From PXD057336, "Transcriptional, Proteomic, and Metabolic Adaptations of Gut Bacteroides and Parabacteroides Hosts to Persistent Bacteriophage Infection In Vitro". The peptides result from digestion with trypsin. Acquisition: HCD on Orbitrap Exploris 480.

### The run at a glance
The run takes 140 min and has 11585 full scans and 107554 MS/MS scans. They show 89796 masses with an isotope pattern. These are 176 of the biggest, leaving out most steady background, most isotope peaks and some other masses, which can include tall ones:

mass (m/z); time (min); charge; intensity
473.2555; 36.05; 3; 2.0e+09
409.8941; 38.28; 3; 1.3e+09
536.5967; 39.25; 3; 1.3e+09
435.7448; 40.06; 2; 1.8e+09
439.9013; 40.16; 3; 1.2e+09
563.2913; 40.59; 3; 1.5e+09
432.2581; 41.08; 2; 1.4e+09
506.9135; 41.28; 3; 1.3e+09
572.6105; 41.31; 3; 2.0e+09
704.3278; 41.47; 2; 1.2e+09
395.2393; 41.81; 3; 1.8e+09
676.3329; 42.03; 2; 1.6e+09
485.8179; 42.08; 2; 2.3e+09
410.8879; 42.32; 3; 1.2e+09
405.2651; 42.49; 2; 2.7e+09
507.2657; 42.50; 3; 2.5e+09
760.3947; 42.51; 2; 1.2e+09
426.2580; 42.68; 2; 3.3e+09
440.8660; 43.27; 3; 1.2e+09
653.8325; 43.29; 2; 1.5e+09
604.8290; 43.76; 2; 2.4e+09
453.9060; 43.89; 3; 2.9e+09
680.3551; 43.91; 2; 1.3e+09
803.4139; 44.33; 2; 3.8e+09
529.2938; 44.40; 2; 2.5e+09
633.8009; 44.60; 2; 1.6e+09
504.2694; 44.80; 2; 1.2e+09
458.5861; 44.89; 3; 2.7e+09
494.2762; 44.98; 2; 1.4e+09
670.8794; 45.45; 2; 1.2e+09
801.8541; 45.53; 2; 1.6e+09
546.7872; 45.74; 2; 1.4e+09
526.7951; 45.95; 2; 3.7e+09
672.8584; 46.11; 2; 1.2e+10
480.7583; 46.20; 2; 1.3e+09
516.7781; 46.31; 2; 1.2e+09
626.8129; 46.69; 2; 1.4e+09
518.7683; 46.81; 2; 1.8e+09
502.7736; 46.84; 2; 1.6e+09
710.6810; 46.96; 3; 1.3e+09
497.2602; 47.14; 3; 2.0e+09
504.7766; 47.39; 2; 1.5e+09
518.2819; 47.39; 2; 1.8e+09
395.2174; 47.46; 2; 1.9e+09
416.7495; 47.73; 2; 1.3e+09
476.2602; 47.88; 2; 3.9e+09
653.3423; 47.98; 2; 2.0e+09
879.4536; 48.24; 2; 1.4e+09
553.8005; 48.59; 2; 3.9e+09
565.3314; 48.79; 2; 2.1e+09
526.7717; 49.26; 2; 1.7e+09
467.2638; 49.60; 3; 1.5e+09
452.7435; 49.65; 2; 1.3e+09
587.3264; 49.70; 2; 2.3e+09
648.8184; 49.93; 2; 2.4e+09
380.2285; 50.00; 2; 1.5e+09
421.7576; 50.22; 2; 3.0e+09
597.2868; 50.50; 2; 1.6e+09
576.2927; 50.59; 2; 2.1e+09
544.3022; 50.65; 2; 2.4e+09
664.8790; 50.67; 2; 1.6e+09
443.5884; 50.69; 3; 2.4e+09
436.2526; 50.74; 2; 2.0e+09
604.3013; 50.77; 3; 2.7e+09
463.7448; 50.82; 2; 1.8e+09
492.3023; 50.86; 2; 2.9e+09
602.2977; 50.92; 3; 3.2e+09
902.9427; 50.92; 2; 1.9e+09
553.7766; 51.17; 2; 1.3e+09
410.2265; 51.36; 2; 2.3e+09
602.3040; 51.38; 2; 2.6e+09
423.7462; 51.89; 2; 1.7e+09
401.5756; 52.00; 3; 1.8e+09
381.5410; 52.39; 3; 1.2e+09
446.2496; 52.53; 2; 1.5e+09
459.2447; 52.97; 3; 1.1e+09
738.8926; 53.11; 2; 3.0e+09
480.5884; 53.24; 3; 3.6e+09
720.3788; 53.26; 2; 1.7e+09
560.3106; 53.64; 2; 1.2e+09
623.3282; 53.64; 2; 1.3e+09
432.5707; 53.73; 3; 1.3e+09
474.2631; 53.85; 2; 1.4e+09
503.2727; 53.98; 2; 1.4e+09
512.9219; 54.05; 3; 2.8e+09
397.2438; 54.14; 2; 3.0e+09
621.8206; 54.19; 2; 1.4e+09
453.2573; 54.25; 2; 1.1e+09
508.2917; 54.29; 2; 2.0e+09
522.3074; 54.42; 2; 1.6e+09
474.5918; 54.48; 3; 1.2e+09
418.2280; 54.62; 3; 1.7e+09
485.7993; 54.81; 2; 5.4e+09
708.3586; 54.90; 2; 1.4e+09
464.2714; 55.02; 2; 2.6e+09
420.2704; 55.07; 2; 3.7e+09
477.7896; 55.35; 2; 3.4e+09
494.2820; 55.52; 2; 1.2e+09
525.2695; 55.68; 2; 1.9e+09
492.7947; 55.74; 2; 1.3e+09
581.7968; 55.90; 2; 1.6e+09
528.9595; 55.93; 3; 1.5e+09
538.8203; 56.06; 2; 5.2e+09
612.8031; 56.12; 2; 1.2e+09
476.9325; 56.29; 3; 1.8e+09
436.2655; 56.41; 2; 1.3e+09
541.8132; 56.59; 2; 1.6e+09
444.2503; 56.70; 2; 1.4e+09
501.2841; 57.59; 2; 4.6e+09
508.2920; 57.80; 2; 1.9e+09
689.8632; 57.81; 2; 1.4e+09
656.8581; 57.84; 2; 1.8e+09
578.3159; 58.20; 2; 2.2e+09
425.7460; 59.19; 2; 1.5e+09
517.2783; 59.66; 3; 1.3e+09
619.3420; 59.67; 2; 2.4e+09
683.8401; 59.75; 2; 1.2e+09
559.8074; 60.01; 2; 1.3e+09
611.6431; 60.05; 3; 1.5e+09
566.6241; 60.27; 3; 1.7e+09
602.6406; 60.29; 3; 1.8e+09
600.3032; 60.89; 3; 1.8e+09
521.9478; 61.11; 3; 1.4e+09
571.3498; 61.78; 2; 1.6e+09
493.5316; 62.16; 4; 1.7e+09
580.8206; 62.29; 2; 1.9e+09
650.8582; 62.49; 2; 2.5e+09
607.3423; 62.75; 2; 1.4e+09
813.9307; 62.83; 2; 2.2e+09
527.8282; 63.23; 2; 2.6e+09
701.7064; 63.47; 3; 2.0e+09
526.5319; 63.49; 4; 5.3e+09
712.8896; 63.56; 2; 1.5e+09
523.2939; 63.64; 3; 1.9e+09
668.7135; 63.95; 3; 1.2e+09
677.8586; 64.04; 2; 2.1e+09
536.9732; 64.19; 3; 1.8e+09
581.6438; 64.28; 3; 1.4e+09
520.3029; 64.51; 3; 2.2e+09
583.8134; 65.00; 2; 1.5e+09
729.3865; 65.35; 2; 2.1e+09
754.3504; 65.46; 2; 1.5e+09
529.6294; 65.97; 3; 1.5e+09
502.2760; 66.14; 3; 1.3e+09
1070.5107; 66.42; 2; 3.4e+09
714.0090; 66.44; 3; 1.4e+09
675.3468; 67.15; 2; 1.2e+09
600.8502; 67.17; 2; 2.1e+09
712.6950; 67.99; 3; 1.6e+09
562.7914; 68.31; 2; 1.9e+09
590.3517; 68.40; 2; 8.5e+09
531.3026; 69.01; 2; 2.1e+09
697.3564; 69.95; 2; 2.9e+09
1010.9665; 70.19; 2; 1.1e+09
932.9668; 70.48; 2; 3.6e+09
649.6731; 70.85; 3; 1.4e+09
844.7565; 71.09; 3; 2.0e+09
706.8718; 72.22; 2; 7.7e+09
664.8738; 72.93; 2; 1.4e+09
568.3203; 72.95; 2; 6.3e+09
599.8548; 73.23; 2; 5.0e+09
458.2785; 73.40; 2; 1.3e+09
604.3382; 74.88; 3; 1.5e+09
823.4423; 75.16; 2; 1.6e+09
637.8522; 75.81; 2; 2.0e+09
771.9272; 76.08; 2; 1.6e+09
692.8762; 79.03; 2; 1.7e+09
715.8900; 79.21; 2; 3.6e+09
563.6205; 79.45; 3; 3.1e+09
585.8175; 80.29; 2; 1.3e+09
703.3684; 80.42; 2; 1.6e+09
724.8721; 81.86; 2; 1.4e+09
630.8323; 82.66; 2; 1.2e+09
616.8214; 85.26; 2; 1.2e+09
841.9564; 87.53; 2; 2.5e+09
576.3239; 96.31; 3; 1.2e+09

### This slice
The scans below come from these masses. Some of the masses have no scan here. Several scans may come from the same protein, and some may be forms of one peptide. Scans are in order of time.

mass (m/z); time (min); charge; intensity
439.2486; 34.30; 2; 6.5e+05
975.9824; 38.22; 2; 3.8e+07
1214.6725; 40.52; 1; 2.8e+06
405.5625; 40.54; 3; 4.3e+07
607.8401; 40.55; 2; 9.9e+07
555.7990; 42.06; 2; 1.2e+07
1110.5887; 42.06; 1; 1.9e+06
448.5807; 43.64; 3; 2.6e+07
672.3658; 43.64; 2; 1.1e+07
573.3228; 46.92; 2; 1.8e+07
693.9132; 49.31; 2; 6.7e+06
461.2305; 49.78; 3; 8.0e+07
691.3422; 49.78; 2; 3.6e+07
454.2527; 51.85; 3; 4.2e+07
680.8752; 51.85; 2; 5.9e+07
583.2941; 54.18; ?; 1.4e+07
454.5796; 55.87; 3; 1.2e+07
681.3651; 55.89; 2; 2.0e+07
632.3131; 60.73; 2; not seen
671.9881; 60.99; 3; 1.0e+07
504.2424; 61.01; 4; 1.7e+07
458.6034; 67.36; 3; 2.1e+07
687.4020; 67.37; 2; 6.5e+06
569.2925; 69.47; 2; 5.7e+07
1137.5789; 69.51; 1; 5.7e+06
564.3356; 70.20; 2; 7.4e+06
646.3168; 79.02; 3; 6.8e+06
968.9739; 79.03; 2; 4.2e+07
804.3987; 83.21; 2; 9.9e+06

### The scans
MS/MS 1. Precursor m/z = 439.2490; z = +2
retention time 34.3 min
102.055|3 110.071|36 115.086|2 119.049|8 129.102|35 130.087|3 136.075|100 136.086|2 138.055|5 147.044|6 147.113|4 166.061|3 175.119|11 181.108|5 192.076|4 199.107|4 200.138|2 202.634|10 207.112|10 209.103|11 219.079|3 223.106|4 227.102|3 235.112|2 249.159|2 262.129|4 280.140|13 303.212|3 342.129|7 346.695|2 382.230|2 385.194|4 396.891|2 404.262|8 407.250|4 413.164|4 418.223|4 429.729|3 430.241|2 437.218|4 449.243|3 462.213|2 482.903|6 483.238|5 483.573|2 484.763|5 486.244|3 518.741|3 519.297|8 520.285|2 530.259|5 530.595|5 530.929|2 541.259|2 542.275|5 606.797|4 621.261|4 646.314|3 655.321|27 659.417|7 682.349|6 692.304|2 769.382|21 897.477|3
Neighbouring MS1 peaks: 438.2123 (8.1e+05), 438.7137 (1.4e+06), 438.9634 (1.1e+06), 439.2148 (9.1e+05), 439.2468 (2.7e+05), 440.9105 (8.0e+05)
Proposed peptide: no peptide assigned

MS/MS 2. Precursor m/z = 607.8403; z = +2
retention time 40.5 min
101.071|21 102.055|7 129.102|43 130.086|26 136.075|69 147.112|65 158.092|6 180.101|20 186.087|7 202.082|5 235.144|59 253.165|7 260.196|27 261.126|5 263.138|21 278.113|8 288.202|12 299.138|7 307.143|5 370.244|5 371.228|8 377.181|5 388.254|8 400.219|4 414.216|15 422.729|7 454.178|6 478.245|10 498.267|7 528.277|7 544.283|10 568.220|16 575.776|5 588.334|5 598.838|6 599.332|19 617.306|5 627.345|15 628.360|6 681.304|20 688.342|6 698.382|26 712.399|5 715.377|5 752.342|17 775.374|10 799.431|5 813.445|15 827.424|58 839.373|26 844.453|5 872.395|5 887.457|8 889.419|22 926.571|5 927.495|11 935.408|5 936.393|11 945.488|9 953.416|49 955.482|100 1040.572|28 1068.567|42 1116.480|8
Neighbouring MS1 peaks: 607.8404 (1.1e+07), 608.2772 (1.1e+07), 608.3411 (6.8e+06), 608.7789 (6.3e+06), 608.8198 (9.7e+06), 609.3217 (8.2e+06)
Proposed peptide: LREEVAEQIK
ID confidence: 0.99
Other possibilities: -
Peak identities: {"955.482": "b8", "147.112": "y1", "827.424": "b7", "129.102": "y1-H2O", "1068.567": "b9", "1040.572": "a9", "260.196": "y2", "130.086": "y1-NH3", "698.382": "b6", "101.071": "Imm-Q", "599.332": "parent-NH3 2+", "414.216": "b7 2+", "627.345": "b5", "478.245": "b8 2+", "945.488": "y8", "371.228": "y3-NH3", "388.254": "y3", "102.055": "Imm-E", "253.165": "b2-NH3", "528.277": "b4", "598.838": "parent-H2O 2+", "799.431": "a7", "370.244": "y3-H2O", "588.334": "y5"}
Likely interfering peptide: VYNSALNM(ox)C(cam)K, charge 2, m/z 608.28; its peaks: b2 263.138, y2 307.143, b3 377.181, y3 454.178, y4 568.220, y5 681.304, y6 752.342, y7 839.373, y8 953.416, y9 1116.480

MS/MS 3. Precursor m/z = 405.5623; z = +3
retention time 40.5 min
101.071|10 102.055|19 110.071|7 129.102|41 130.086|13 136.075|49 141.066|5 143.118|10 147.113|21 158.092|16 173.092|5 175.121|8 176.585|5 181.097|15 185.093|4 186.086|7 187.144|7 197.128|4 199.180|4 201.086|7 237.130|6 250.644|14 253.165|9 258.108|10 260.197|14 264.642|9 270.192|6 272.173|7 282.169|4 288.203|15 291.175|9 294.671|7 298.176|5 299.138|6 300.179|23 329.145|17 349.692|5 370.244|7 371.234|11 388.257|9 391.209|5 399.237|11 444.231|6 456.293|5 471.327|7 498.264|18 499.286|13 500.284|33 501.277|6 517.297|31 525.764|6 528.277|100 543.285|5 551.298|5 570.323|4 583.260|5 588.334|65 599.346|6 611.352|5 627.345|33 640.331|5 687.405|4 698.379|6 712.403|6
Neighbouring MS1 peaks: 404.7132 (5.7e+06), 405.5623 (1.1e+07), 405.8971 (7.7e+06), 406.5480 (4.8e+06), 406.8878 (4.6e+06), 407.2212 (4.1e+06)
The same neutral mass as scan 2, in a different charge state and at about the same time. Recurring here: scan 2's b4, b5, b6, y1, y2, y3 and y5.
Proposed peptide: LREEVAEQIK
ID confidence: 0.99
Other possibilities: -
Peak identities: {"528.277": "b4", "588.334": "y5", "129.102": "y1-H2O", "627.345": "b5", "500.284": "a4", "517.297": "y4", "147.113": "y1", "102.055": "Imm-E", "329.145": "int AEQ", "260.197": "y2", "499.286": "y4-H2O", "130.086": "y1-NH3", "399.237": "b3", "258.108": "int EQ", "101.071": "Imm-Q", "264.642": "b4 2+", "253.165": "b2-NH3", "388.257": "y3", "201.086": "int AE", "294.671": "y5 2+", "370.244": "y3-H2O", "599.346": "a5", "698.379": "b6", "270.192": "b2", "551.298": "y9 2+", "173.092": "int AE-CO", "349.692": "b6 2+", "570.323": "y5-H2O", "687.405": "y6"}

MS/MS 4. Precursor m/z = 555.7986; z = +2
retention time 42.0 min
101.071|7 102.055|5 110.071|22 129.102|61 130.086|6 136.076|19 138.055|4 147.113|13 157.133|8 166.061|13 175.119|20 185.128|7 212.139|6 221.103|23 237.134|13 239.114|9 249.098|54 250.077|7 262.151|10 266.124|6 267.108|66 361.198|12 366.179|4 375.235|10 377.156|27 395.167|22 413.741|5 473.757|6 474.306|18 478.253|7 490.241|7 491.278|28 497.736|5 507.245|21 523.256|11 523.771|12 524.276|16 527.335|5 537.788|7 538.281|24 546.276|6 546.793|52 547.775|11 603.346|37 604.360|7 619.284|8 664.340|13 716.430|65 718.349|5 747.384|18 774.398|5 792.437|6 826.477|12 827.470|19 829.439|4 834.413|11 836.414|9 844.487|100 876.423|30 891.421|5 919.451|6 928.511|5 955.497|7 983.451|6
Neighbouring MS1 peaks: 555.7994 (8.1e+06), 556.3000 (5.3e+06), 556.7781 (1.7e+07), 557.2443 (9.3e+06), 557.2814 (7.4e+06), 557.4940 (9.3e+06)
Proposed peptide: EHQLEVISR
ID confidence: 0.99
Other possibilities: -
Peak identities: {"844.487": "y7", "267.108": "b2", "716.430": "y6", "249.098": "b2-H2O", "546.793": "parent-H2O 2+", "603.346": "y5", "491.278": "y8 2+", "377.156": "b3-H2O", "110.071": "Imm-H", "395.167": "b3", "175.119": "y1", "474.306": "y4", "826.477": "y7-H2O", "375.235": "y3", "262.151": "y2", "239.114": "a2", "619.284": "b5-H2O", "101.071": "Imm-Q", "490.241": "b4-H2O", "266.124": "int HQ", "919.451": "b8-NH3", "718.349": "b6-H2O", "102.055": "a1", "413.741": "y7-H2O 2+"}

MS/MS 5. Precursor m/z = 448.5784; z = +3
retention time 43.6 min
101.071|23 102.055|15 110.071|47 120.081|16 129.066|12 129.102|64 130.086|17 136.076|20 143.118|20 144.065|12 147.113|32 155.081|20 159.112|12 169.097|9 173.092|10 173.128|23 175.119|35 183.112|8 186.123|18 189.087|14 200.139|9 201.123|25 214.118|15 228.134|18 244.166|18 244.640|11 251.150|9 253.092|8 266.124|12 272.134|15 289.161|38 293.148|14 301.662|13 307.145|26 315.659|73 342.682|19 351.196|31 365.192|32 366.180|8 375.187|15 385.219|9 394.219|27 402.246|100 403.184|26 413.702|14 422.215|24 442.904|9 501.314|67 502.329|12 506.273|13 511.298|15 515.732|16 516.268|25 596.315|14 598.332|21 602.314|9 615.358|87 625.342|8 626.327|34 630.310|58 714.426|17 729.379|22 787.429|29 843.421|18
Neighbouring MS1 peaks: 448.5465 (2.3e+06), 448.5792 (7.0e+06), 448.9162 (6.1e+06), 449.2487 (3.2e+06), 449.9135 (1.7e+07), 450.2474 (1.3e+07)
Proposed peptide: GAHHLNVNVLNR
ID confidence: 0.90
Other possibilities: -
Peak identities: {"402.246": "y3", "615.358": "y5", "315.659": "b6 2+", "501.314": "y4", "630.310": "b6", "110.071": "Imm-H", "289.161": "y2", "175.119": "y1", "365.192": "b7 2+", "403.184": "b4", "307.145": "b6-NH3 2+", "516.268": "b5", "422.215": "b8 2+", "101.071": "a2", "729.379": "b7", "598.332": "y5-NH3", "186.123": "int NV-CO", "228.134": "int LN", "843.421": "b8", "714.426": "y6", "375.187": "a4", "214.118": "int NV", "272.134": "y2-NH3", "413.702": "b8-NH3 2+", "266.124": "b3", "129.066": "b2", "251.150": "int HL", "602.314": "a6", "385.219": "y3-NH3", "200.139": "int LN-CO", "442.904": "parent-NH3 3+"}

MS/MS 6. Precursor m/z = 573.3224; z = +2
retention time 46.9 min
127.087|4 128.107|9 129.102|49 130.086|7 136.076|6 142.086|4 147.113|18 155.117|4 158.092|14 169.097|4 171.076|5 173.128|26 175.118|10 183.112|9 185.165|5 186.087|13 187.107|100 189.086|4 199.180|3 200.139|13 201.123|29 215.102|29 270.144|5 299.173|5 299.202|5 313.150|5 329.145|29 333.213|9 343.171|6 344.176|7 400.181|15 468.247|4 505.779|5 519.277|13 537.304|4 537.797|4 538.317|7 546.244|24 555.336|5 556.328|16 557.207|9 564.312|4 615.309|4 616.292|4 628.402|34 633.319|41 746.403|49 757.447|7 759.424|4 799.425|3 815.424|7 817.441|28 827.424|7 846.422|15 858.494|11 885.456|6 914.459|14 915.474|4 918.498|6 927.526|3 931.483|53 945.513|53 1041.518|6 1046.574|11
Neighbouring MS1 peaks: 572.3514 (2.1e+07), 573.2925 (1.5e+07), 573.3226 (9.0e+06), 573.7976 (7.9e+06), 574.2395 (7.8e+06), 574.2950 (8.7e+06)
Proposed peptide: VTSTEPVATLK
ID confidence: 0.99
Other possibilities: -
Peak identities: {"129.102": "y1-H2O", "628.402": "y6", "201.123": "b2", "173.128": "a2", "147.113": "y1", "858.494": "y8", "1046.574": "y10", "183.112": "b2-H2O", "757.447": "y7", "130.086": "y1-NH3", "270.144": "b3-H2O", "564.312": "parent-H2O 2+"}
Likely interfering peptide: DVNALNGESVK, charge 2, m/z 573.29; its peaks: b2 215.102, b3 329.145, y3 333.213, b4 400.181, y5 519.277, y6 633.319, y7 746.403, y8 817.441, y9 931.483

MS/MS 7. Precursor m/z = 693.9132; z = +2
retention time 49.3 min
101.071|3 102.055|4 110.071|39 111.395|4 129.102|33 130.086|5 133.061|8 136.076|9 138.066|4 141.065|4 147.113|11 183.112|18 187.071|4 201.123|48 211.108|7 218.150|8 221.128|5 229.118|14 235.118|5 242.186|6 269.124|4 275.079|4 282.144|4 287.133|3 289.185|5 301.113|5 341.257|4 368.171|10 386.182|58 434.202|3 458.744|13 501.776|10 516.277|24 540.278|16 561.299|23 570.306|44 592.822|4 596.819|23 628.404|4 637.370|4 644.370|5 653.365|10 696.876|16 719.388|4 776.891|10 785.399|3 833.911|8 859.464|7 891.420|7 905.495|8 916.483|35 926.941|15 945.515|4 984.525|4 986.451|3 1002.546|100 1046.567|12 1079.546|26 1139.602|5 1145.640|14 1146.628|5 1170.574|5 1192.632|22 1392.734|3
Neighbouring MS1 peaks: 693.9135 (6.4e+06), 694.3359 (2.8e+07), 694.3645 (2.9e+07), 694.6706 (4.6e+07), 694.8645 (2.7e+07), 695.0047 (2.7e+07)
Relative to scan 6, the neutral mass is about 241.18 Da heavier. The peaks in common include that scan's y1, y6 and y10.
Proposed peptide: IKVTSTEPVATLK
ID confidence: 0.90
Other possibilities: -
Peak identities: {"129.102": "y1-H2O", "1145.640": "y11", "1046.567": "y10", "147.113": "y1", "242.186": "b2", "130.086": "y1-NH3", "341.257": "b3", "628.404": "y6", "945.515": "y9", "637.370": "y12 2+", "102.055": "Imm-E"}
Likely interfering peptide: TFHPSVESTLAAK, charge 2, m/z 694.36; its peaks: y2 218.150, y3 289.185, b3 386.182, y7 719.388, y9 905.495, b9 986.451, y10 1002.546, y11 1139.602, b11 1170.574

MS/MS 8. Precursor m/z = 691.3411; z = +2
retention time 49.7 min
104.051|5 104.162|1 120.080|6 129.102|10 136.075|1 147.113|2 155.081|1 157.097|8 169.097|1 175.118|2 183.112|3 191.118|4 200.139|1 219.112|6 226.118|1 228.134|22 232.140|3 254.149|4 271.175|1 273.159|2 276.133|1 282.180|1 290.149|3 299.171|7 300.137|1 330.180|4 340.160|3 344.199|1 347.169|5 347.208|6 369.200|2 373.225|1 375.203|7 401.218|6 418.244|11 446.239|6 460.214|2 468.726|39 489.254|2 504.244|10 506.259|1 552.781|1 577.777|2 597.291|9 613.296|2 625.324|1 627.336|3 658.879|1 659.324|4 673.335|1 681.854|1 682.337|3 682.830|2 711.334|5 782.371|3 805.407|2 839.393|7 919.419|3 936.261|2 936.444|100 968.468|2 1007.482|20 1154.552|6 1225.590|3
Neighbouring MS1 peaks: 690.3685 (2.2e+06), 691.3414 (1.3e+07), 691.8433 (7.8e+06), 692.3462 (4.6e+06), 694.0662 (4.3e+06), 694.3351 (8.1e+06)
Proposed peptide: GVAFAPGANPMHGR
ID confidence: 0.99
Other possibilities: -
Peak identities: {"936.444": "y9", "468.726": "y9 2+", "228.134": "b3", "1007.482": "y10", "418.244": "a5", "504.244": "y10 2+", "129.102": "a2", "597.291": "y5", "157.097": "b2", "375.203": "b4", "839.393": "y8", "219.112": "int AF", "446.239": "b5", "120.080": "Imm-F", "347.208": "a4", "1154.552": "y11", "711.334": "y6", "104.051": "Imm-M", "191.118": "int AF-CO", "232.140": "y2", "919.419": "y9-NH3", "1225.590": "y12", "682.337": "parent-H2O 2+", "290.149": "int AFA", "782.371": "y7", "340.160": "int PGAN", "577.777": "y11 2+", "369.200": "y3", "613.296": "y12 2+", "682.830": "parent-NH3 2+", "175.118": "y1", "460.214": "y9-NH3 2+", "226.118": "int APG", "169.097": "int AP", "200.139": "a3", "155.081": "int PG"}
Likely interfering peptide: MPALYIADGHHR, charge 2, m/z 690.84; its peaks: b3 300.137, y4 506.259, y7 805.407, y8 968.468

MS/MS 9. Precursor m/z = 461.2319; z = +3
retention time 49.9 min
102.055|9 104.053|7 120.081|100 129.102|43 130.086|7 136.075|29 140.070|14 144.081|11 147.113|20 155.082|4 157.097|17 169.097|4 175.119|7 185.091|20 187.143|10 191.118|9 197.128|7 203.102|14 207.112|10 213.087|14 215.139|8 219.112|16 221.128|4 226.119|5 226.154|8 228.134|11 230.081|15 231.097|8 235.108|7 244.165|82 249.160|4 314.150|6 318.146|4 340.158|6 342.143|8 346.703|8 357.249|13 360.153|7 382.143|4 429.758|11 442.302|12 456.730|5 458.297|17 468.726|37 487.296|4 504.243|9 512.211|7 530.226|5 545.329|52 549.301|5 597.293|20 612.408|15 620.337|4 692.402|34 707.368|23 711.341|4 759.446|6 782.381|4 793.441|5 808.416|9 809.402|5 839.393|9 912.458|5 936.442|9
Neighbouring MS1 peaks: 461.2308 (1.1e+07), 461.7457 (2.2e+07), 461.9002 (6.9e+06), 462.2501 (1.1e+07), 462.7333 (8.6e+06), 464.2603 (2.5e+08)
Same neutral mass as scan 8, at another charge and at about the same time. Shared peaks include scan 8's y1, y5, y6, y7, y8, y9, y9 2+ and y10 2+.
Proposed peptide: GVAFAPGANPMHGR
ID confidence: 0.99
Other possibilities: -
Peak identities: {"120.081": "Imm-F", "129.102": "a2", "468.726": "y9 2+", "597.293": "y5", "157.097": "b2", "228.134": "b3", "936.442": "y9", "839.393": "y8", "504.243": "y10 2+", "104.053": "Imm-M", "175.119": "y1", "340.158": "int PGAN", "226.119": "int APG", "711.341": "y6", "782.381": "y7"}
Likely interfering peptide: ETFSTLPK, charge 2, m/z 461.75; its peaks: y1 147.113, b2 231.097, y2 244.165, y3 357.249, y4 458.297, y5 545.329, y6 692.402, y7 793.441

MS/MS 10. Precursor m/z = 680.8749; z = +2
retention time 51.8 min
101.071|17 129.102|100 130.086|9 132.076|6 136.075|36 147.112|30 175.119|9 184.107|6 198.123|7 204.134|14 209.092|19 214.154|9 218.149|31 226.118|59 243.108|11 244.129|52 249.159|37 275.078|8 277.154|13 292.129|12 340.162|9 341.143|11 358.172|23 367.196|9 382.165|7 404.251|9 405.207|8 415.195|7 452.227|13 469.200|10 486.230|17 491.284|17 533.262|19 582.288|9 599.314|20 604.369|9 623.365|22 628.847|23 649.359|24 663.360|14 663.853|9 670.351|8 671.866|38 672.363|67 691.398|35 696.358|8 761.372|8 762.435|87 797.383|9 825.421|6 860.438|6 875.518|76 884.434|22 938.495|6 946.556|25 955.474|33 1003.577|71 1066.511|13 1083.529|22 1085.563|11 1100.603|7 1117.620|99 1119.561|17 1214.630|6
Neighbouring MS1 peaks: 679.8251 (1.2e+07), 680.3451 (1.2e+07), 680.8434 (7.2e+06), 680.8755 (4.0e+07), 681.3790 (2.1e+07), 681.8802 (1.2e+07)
Proposed peptide: DKNGAIASLSSVAK
ID confidence: 0.99
Other possibilities: -
Peak identities: {"129.102": "y1-H2O", "1117.620": "y12", "762.435": "y8", "875.518": "y9", "1003.577": "y11", "672.363": "parent-NH3 2+", "226.118": "b2-H2O", "244.129": "b2", "671.866": "parent-H2O 2+", "691.398": "y7", "218.149": "y2", "147.112": "y1", "946.556": "y10", "358.172": "b3", "623.365": "y13 2+", "599.314": "b6", "486.230": "b5", "491.284": "y5", "243.108": "int NGA", "341.143": "b3-NH3", "469.200": "b5-NH3", "604.369": "y6", "404.251": "y4", "130.086": "y1-NH3", "340.162": "b3-H2O", "582.288": "b6-NH3", "670.351": "b7", "415.195": "b4", "1100.603": "y12-NH3", "1214.630": "b13"}
Likely interfering peptide: IYQASTSELYGK, charge 2, m/z 680.34; its peaks: y2 204.134, b2 277.154, y3 367.196, y6 696.358, y8 884.434, y9 955.474, y10 1083.529

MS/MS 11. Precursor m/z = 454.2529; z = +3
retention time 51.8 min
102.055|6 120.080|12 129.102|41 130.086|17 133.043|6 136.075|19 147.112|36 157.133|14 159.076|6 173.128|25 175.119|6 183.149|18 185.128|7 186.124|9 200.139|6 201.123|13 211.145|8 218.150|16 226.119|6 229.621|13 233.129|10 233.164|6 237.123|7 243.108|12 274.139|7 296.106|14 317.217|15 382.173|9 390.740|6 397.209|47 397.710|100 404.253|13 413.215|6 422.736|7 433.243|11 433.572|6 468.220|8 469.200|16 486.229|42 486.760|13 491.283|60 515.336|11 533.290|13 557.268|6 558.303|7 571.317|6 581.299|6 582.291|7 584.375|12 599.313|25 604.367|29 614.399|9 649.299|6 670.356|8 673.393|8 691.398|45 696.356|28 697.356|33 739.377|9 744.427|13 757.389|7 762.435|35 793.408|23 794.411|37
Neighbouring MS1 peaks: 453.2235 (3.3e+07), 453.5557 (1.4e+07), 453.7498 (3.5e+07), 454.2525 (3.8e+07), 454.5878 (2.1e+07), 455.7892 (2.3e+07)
The same neutral mass as scan 10, at another charge and at about the same time. Recurring here: that scan's b7, y1, y2, y4, y5, y6, y7 and y8.
Proposed peptide: DKNGAIASLSSVAK
ID confidence: 0.99
Other possibilities: -
Peak identities: {"491.283": "y5", "691.398": "y7", "486.229": "b5", "129.102": "y1-H2O", "147.112": "y1", "762.435": "y8", "604.367": "y6", "599.313": "b6", "130.086": "y1-NH3", "218.150": "y2", "469.200": "b5-NH3", "317.217": "y3", "157.133": "int AI-CO", "404.253": "y4", "201.123": "y2-NH3", "744.427": "y8-H2O", "243.108": "int NGA", "739.377": "b8-H2O", "670.356": "b7", "673.393": "y7-H2O", "468.220": "b5-H2O", "757.389": "b8", "185.128": "int AI", "582.291": "b6-NH3", "274.139": "int SSV", "200.139": "y2-H2O", "159.076": "int AS", "581.299": "b6-H2O", "226.119": "b2-H2O", "571.317": "a6"}

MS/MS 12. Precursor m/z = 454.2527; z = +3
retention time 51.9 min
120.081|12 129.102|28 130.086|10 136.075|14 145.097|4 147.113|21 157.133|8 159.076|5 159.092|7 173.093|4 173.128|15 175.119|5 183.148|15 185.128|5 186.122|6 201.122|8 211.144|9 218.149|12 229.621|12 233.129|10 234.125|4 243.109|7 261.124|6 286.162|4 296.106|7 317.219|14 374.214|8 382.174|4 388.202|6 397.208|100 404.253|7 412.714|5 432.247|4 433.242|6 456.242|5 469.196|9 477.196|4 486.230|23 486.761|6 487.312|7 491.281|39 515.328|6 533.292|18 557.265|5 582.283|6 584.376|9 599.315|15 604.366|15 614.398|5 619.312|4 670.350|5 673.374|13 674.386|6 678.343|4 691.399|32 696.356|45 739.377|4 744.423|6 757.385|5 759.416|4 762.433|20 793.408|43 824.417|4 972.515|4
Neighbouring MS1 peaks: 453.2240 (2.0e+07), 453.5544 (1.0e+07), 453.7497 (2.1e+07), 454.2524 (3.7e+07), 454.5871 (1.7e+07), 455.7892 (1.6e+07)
Same precursor as scan 11 and at about the same time. Shared peaks include that scan's y1, y2, y3, y4, y5, y6, y7 and y8.
Proposed peptide: DKNGAIASLSSVAK
ID confidence: 0.99
Other possibilities: -
Peak identities: {"491.281": "y5", "691.399": "y7", "129.102": "y1-H2O", "486.230": "b5", "147.113": "y1", "762.433": "y8", "599.315": "b6", "604.366": "y6", "317.219": "y3", "218.149": "y2", "130.086": "y1-NH3", "201.122": "y2-NH3", "404.253": "y4", "243.109": "int NGA", "582.283": "b6-NH3", "744.423": "y8-H2O", "670.350": "b7", "757.385": "b8", "739.377": "b8-H2O"}
Likely interfering peptide: LPYTDGIK, charge 2, m/z 453.75; its peaks: b2 211.144, y4 432.247, y5 533.292, y6 696.356, y7 793.408

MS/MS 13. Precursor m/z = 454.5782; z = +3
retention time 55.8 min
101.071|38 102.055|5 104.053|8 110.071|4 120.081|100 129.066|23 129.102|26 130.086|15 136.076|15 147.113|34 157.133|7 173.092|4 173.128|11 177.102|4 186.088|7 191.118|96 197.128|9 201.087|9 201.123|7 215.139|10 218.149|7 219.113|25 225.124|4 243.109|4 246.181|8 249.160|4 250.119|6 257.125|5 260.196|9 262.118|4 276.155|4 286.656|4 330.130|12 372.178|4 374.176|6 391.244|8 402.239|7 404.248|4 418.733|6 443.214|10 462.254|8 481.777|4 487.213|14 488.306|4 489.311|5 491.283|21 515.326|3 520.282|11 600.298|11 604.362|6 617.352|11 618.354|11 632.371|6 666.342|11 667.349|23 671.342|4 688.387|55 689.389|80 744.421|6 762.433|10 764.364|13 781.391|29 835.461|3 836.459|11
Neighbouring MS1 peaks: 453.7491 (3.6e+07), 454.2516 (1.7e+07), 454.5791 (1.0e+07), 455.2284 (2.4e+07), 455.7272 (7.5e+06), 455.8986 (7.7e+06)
Relative to scan 11, the neutral mass is about 0.98 Da heavier. Recurring here: that scan's y1, y2, y4, y5, y6 and y8. Moved by the same mass: that scan's b5 to 487.213, b6 to 600.298, b7 to 671.342.
Proposed peptide: DKN(deam)GAIASLSSVAK
ID confidence: 0.85
Other possibilities: -
Peak identities: {"147.113": "y1", "129.102": "y1-H2O", "491.283": "y5", "130.086": "y1-NH3", "487.213": "b5", "600.298": "b6", "762.433": "y8", "201.123": "y2-NH3", "218.149": "y2", "604.362": "y6", "744.421": "y8-H2O", "404.248": "y4", "671.342": "b7"}

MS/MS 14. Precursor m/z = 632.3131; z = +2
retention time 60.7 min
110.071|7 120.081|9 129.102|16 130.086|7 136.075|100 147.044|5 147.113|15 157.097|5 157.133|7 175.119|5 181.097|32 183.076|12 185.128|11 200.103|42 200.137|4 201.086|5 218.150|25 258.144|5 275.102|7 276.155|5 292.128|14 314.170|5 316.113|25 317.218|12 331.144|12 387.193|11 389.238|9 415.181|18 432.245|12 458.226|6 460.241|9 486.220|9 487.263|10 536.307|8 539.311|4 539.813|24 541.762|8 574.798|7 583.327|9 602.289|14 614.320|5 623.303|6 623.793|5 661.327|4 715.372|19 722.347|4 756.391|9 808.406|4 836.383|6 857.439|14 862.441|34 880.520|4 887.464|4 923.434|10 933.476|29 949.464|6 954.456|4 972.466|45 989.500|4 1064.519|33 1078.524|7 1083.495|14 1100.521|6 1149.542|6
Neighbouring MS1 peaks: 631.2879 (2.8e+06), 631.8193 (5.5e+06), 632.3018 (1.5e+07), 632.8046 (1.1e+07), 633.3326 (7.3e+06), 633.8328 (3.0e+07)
Proposed peptide: AQMAFIDTNPR
ID confidence: 0.99
Other possibilities: -
Peak identities: {"200.103": "b2", "862.441": "y7", "1064.519": "y9", "933.476": "y8", "715.372": "y6", "602.289": "y5", "183.076": "b2-NH3", "331.144": "b3", "487.263": "y4", "120.081": "Imm-F", "623.303": "parent-H2O 2+", "175.119": "y1", "623.793": "parent-NH3 2+"}
Likely interfering peptide: YQDTGYFLEK, charge 2, m/z 632.29; its peaks: y1 147.113, y2 276.155, b2 292.128, y3 389.238, y4 536.307, y6 756.391, y7 857.439, y8 972.466, y9 1100.521

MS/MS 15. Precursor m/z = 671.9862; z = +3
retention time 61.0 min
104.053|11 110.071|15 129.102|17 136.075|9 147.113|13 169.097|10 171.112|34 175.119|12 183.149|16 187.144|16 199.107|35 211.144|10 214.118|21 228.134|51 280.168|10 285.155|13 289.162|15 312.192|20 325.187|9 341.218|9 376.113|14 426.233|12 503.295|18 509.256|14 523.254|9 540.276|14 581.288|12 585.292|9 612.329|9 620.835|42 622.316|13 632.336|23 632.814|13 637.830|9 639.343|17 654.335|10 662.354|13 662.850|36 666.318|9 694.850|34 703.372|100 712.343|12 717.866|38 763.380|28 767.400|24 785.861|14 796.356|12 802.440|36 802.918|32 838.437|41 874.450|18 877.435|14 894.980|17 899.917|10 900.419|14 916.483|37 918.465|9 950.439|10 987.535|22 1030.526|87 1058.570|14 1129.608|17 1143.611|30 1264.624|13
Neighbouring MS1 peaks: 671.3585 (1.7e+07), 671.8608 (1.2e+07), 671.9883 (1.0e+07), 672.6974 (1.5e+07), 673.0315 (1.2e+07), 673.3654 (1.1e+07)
Proposed peptide: MEDLHNLTGPMTDDRIR
ID confidence: 0.90
Other possibilities: -
Peak identities: {"694.850": "y12 2+", "763.380": "y13 2+", "110.071": "Imm-H", "877.435": "y15 2+", "376.113": "b3", "175.119": "y1", "581.288": "y10 2+", "104.053": "Imm-M", "280.168": "y4 2+", "666.318": "parent-NH3 3+", "585.292": "y15 3+", "637.830": "y11 2+"}
Likely interfering peptide: TPINNVAETLGGR, charge 2, m/z 671.36; its peaks: b2 199.107, y3 289.162, b3 312.192, b4 426.233, y5 503.295, b5 540.276, y6 632.336, b6 639.343, y7 703.372, y8 802.440, y9 916.483, y10 1030.526, y11 1143.611

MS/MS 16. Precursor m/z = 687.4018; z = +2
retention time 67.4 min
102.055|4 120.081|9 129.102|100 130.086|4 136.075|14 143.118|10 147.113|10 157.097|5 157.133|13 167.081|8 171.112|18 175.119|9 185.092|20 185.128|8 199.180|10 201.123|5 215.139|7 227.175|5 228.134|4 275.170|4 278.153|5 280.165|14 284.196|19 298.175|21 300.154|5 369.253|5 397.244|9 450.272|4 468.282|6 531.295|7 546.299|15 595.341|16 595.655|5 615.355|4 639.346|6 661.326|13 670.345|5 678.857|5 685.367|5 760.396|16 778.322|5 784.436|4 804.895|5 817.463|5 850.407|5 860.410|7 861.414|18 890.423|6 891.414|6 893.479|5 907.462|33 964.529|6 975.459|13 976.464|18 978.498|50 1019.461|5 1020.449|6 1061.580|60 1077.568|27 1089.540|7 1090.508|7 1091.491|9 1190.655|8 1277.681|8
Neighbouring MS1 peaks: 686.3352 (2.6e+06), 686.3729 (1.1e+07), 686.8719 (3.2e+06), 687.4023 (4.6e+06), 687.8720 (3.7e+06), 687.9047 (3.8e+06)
Proposed peptide: AIKPFGGINVVMK
ID confidence: 0.99
Other possibilities: -
Peak identities: {"129.102": "y1-H2O", "1061.580": "y10", "595.341": "y11 2+", "157.133": "a2", "147.113": "y1", "120.081": "Imm-F", "185.128": "b2", "531.295": "y10 2+", "964.529": "y9", "817.463": "y8", "278.153": "y2", "130.086": "y1-NH3"}

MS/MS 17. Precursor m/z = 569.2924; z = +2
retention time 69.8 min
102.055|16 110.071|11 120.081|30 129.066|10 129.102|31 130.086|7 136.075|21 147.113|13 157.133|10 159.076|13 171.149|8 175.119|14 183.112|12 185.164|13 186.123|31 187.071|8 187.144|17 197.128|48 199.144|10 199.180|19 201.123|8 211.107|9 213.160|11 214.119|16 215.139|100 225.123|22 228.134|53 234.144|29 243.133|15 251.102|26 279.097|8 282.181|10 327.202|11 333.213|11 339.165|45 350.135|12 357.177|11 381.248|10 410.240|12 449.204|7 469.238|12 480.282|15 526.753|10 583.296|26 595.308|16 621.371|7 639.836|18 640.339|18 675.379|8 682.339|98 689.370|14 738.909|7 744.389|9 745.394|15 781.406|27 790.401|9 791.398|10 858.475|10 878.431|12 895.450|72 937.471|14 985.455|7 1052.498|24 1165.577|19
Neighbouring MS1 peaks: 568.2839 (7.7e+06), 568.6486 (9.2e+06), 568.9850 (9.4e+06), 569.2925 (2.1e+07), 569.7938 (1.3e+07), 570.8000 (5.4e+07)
Proposed peptide: EINVSDFVSK
ID confidence: 0.99
Other possibilities: -
Peak identities: {"215.139": "a2", "682.339": "y6", "895.450": "y8", "339.165": "b3-H2O", "129.102": "y1-H2O", "186.123": "int NV-CO", "120.081": "Imm-F", "234.144": "y2", "781.406": "y7", "225.123": "b2-H2O", "102.055": "a1", "214.119": "int NV", "595.308": "y5", "243.133": "b2", "480.282": "y4", "147.113": "y1", "878.431": "y8-NH3", "350.135": "int SDF", "357.177": "b3", "333.213": "y3", "130.086": "y1-NH3", "449.204": "int VSDF"}
Likely interfering peptide: LNVVILDFDDEKKR, charge 3, m/z 568.65; its peaks: y1 175.119, b2 228.134, b3 327.202, y5 675.379, y6 790.401, y7 937.471, y8 1052.498, y9 1165.577

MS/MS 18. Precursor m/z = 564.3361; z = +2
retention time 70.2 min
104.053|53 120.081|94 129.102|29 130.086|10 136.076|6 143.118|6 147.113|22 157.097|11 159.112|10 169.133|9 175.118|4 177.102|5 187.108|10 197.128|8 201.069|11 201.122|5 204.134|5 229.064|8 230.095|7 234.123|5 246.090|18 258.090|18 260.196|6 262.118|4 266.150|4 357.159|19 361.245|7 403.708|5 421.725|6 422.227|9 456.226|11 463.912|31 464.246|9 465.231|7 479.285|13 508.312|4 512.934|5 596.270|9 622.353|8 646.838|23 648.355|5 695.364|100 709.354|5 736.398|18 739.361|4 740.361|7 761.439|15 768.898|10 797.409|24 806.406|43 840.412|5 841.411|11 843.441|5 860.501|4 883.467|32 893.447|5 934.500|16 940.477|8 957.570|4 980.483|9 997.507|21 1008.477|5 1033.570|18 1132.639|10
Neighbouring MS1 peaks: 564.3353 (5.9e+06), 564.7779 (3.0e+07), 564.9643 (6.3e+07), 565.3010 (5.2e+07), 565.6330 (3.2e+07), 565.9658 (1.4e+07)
Proposed peptide: GIPVLTGETLK
ID confidence: 0.90
Other possibilities: -
Peak identities: {"129.102": "y1-H2O", "147.113": "y1", "761.439": "y7", "479.285": "y9 2+", "130.086": "y1-NH3", "361.245": "y3", "143.118": "a2", "260.196": "y2", "648.355": "y6", "860.501": "y8"}
Likely interfering peptide: VGFPC(cam)VVKPLMSSSGK, charge 3, m/z 564.96; its peaks: b2 157.097, y2 204.134, y5 465.231, y6 596.270, y7 709.354, y8 806.406, y9 934.500, y10 1033.570, y11 1132.639

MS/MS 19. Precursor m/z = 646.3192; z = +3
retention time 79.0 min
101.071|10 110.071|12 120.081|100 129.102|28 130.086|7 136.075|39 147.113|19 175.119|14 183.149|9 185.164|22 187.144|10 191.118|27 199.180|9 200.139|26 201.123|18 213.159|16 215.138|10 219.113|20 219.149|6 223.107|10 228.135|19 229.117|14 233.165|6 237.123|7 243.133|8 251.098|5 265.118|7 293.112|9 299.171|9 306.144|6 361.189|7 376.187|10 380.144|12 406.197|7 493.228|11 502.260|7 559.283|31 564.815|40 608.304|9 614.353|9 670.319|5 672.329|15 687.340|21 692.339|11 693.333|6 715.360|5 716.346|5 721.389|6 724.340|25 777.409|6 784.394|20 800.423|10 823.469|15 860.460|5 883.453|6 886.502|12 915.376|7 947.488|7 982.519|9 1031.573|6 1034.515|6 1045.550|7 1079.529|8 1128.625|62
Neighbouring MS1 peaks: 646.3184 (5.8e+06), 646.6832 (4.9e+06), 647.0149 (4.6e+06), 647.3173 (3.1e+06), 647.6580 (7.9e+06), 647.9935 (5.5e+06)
Proposed peptide: NIAPYTGDASFLQGPTER
ID confidence: 0.99
Other possibilities: -
Peak identities: {"120.081": "Imm-F", "136.075": "Imm-Y", "559.283": "b5", "200.139": "a2", "687.340": "y6", "228.135": "b2", "175.119": "y1", "800.423": "y7", "101.071": "Imm-Q", "608.304": "y17 3+", "299.171": "b3", "502.260": "y4", "947.488": "y8", "306.144": "int ASF", "1034.515": "y9", "670.319": "y6-NH3"}

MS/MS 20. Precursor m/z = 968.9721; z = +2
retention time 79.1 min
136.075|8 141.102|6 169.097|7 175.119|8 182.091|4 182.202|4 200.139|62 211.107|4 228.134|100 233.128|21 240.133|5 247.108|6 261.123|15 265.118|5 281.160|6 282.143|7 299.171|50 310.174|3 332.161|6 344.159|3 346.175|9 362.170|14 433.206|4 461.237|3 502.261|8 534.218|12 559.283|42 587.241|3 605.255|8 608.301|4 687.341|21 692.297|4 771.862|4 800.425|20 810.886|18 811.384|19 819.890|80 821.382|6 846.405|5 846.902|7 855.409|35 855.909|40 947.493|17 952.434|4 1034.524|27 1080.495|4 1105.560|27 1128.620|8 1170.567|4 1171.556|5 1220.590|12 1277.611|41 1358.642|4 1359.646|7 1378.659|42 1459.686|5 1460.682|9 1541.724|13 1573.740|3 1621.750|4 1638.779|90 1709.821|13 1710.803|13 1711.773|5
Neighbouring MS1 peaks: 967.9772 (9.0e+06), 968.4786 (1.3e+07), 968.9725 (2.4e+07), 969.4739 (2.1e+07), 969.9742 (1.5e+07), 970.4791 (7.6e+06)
Same neutral mass as scan 19, in a different charge state and at about the same time. The peaks in common include that scan's b3, b5, y1, y4, y6, y7, y8 and y9.
Proposed peptide: NIAPYTGDASFLQGPTER
ID confidence: 0.99
Other possibilities: -
Peak identities: {"228.134": "b2", "1638.779": "y15", "819.890": "y15 2+", "200.139": "a2", "299.171": "b3", "559.283": "b5", "1378.659": "b13", "1277.611": "y12", "855.909": "y16 2+ isotope", "855.409": "y16 2+", "1034.524": "y9", "1105.560": "y10", "233.128": "int PY-CO", "687.341": "y6", "800.425": "y7", "811.384": "y15-NH3 2+", "810.886": "y15-H2O 2+", "947.493": "y8", "261.123": "int PY", "362.170": "int PYT", "1541.724": "y14", "1709.821": "y16", "1220.590": "y11", "534.218": "int PYTGD", "502.261": "y4", "175.119": "y1", "136.075": "Imm-Y", "605.255": "int PYTGDA", "282.143": "b3-NH3", "169.097": "int AP", "846.902": "y16-NH3 2+", "141.102": "int AP-CO", "281.160": "b3-H2O", "247.108": "int YT-H2O", "332.161": "int APY", "846.405": "y16-H2O 2+", "265.118": "int YT", "433.206": "int APYT", "211.107": "b2-NH3", "1621.750": "y15-NH3", "344.159": "int PYT-H2O"}

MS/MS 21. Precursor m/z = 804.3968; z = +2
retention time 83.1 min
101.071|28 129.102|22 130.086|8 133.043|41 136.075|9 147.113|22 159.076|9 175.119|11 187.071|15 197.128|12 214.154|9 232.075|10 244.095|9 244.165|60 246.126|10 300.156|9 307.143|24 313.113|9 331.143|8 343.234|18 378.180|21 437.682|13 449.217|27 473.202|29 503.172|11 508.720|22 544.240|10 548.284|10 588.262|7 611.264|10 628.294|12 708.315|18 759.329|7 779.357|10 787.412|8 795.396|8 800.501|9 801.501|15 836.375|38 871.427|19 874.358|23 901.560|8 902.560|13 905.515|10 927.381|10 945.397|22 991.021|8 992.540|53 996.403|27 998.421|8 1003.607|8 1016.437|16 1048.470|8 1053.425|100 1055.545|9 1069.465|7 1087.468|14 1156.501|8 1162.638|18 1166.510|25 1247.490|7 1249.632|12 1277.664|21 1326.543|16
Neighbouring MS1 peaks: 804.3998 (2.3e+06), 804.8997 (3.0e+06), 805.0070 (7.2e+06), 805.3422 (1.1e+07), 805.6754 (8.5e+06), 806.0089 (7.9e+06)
Proposed peptide: DSQDGISNTFSIVPK
ID confidence: 0.99
Other possibilities: -
Peak identities: {"244.165": "y2", "992.540": "y9", "101.071": "Imm-Q", "129.102": "y1-H2O", "147.113": "y1", "1277.664": "y12", "343.234": "y3", "1162.638": "y11", "503.172": "b5", "905.515": "y8", "313.113": "b3-H2O", "795.396": "parent-H2O 2+", "130.086": "y1-NH3"}
Likely interfering peptide: QIADEAMDAAAC(cam)IGC(cam)GAC(cam)VAAC(cam)K, charge 3, m/z 805.01; its peaks: y2 307.143, y3 378.180, y4 449.217, y5 548.284, b6 628.294, y6 708.315, b7 759.329, y7 779.357, y8 836.375, b8 874.358, b9 945.397, y9 996.403, b10 1016.437, y10 1053.425, b11 1087.468, y11 1166.510, y12 1326.543

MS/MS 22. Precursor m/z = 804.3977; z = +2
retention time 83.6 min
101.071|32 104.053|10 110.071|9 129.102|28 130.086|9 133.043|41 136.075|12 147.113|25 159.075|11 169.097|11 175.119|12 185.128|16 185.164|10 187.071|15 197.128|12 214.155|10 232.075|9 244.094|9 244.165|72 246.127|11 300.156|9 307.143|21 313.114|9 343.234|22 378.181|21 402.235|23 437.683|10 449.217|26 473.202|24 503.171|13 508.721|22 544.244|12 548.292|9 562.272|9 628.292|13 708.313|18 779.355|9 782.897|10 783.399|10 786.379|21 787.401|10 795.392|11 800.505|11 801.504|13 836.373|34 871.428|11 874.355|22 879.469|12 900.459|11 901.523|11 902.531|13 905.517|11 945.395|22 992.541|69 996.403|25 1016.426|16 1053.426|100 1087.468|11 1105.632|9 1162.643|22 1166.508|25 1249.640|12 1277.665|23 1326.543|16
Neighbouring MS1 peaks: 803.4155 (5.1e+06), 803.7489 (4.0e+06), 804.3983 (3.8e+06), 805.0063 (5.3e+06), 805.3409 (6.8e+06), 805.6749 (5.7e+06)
Same precursor as scan 21 and at about the same time. Shared peaks include scan 21's b5, y1, y2, y3, y8, y9, y11 and y12.
Proposed peptide: DSQDGISNTFSIVPK
ID confidence: 0.99
Other possibilities: -
Peak identities: {"244.165": "y2", "992.541": "y9", "101.071": "Imm-Q", "129.102": "y1-H2O", "147.113": "y1", "1277.665": "y12", "1162.643": "y11", "343.234": "y3", "503.171": "b5", "905.517": "y8", "795.392": "parent-H2O 2+", "313.114": "b3-H2O", "130.086": "y1-NH3", "1105.632": "y10"}
Likely interfering peptide: QIADEAMDAAAC(cam)IGC(cam)GAC(cam)VAAC(cam)K, charge 3, m/z 805.00; its peaks: y2 307.143, y3 378.181, y4 449.217, b6 628.292, y6 708.313, y7 779.355, y8 836.373, b8 874.355, b9 945.395, y9 996.403, y10 1053.426, b11 1087.468, y11 1166.508, y12 1326.543

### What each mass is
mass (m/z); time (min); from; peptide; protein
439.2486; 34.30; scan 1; unknown; -
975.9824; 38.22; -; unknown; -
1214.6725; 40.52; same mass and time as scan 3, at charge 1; LREEVAEQIK; pflB
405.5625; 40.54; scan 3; LREEVAEQIK; pflB
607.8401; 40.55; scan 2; LREEVAEQIK; pflB
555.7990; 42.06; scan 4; EHQLEVISR; pflB
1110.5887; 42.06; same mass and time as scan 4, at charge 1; EHQLEVISR; pflB
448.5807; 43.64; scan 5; GAHHLNVNVLNR; pflB
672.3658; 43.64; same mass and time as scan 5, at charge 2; GAHHLNVNVLNR; pflB
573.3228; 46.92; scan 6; VTSTEPVATLK; Acyl-ACP thioesterase (A0A6N2RAN8)
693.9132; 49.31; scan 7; IKVTSTEPVATLK; Acyl-ACP thioesterase (A0A6N2RAN8)
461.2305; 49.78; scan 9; GVAFAPGANPMHGR; pflB
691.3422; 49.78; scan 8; GVAFAPGANPMHGR; pflB
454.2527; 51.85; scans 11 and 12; DKNGAIASLSSVAK; pflB
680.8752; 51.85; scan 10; DKNGAIASLSSVAK; pflB
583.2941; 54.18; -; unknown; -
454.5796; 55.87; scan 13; DKN(deam)GAIASLSSVAK; pflB
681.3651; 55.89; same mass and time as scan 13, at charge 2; DKN(deam)GAIASLSSVAK; pflB
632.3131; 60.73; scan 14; AQMAFIDTNPR; pflB
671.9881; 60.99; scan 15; MEDLHNLTGPMTDDRIR; pflB
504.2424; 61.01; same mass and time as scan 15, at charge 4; MEDLHNLTGPMTDDRIR; pflB
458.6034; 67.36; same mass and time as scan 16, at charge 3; AIKPFGGINVVMK; pflB
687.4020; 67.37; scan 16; AIKPFGGINVVMK; pflB
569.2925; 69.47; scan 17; EINVSDFVSK; pflB
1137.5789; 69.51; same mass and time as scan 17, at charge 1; EINVSDFVSK; pflB
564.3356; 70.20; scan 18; GIPVLTGETLK; pflB
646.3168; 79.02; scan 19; NIAPYTGDASFLQGPTER; pflB
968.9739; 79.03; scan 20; NIAPYTGDASFLQGPTER; pflB
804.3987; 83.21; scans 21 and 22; DSQDGISNTFSIVPK; pflB

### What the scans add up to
- Scans 2, 3, 4, 5, 8, 9, 10, 11, 12, 13, 14, 15, 16, 17, 18, 19, 20, 21 and 22: 12 peptides of Formate acetyltransferase (pflB, A0A412PH11, Bacteroides intestinalis). These scans cover residues 15-42, 101-113, 190-216, 449-459, 497-507, 614-641, 646-660, 684-695 and 728-736 of its 742 residues.
- Scans 6 and 7: 2 peptides of Acyl-ACP thioesterase (BILFYP9_00521, A0A6N2RAN8, Bacteroides intestinalis). These scans cover residues 152-164 of its 250 residues.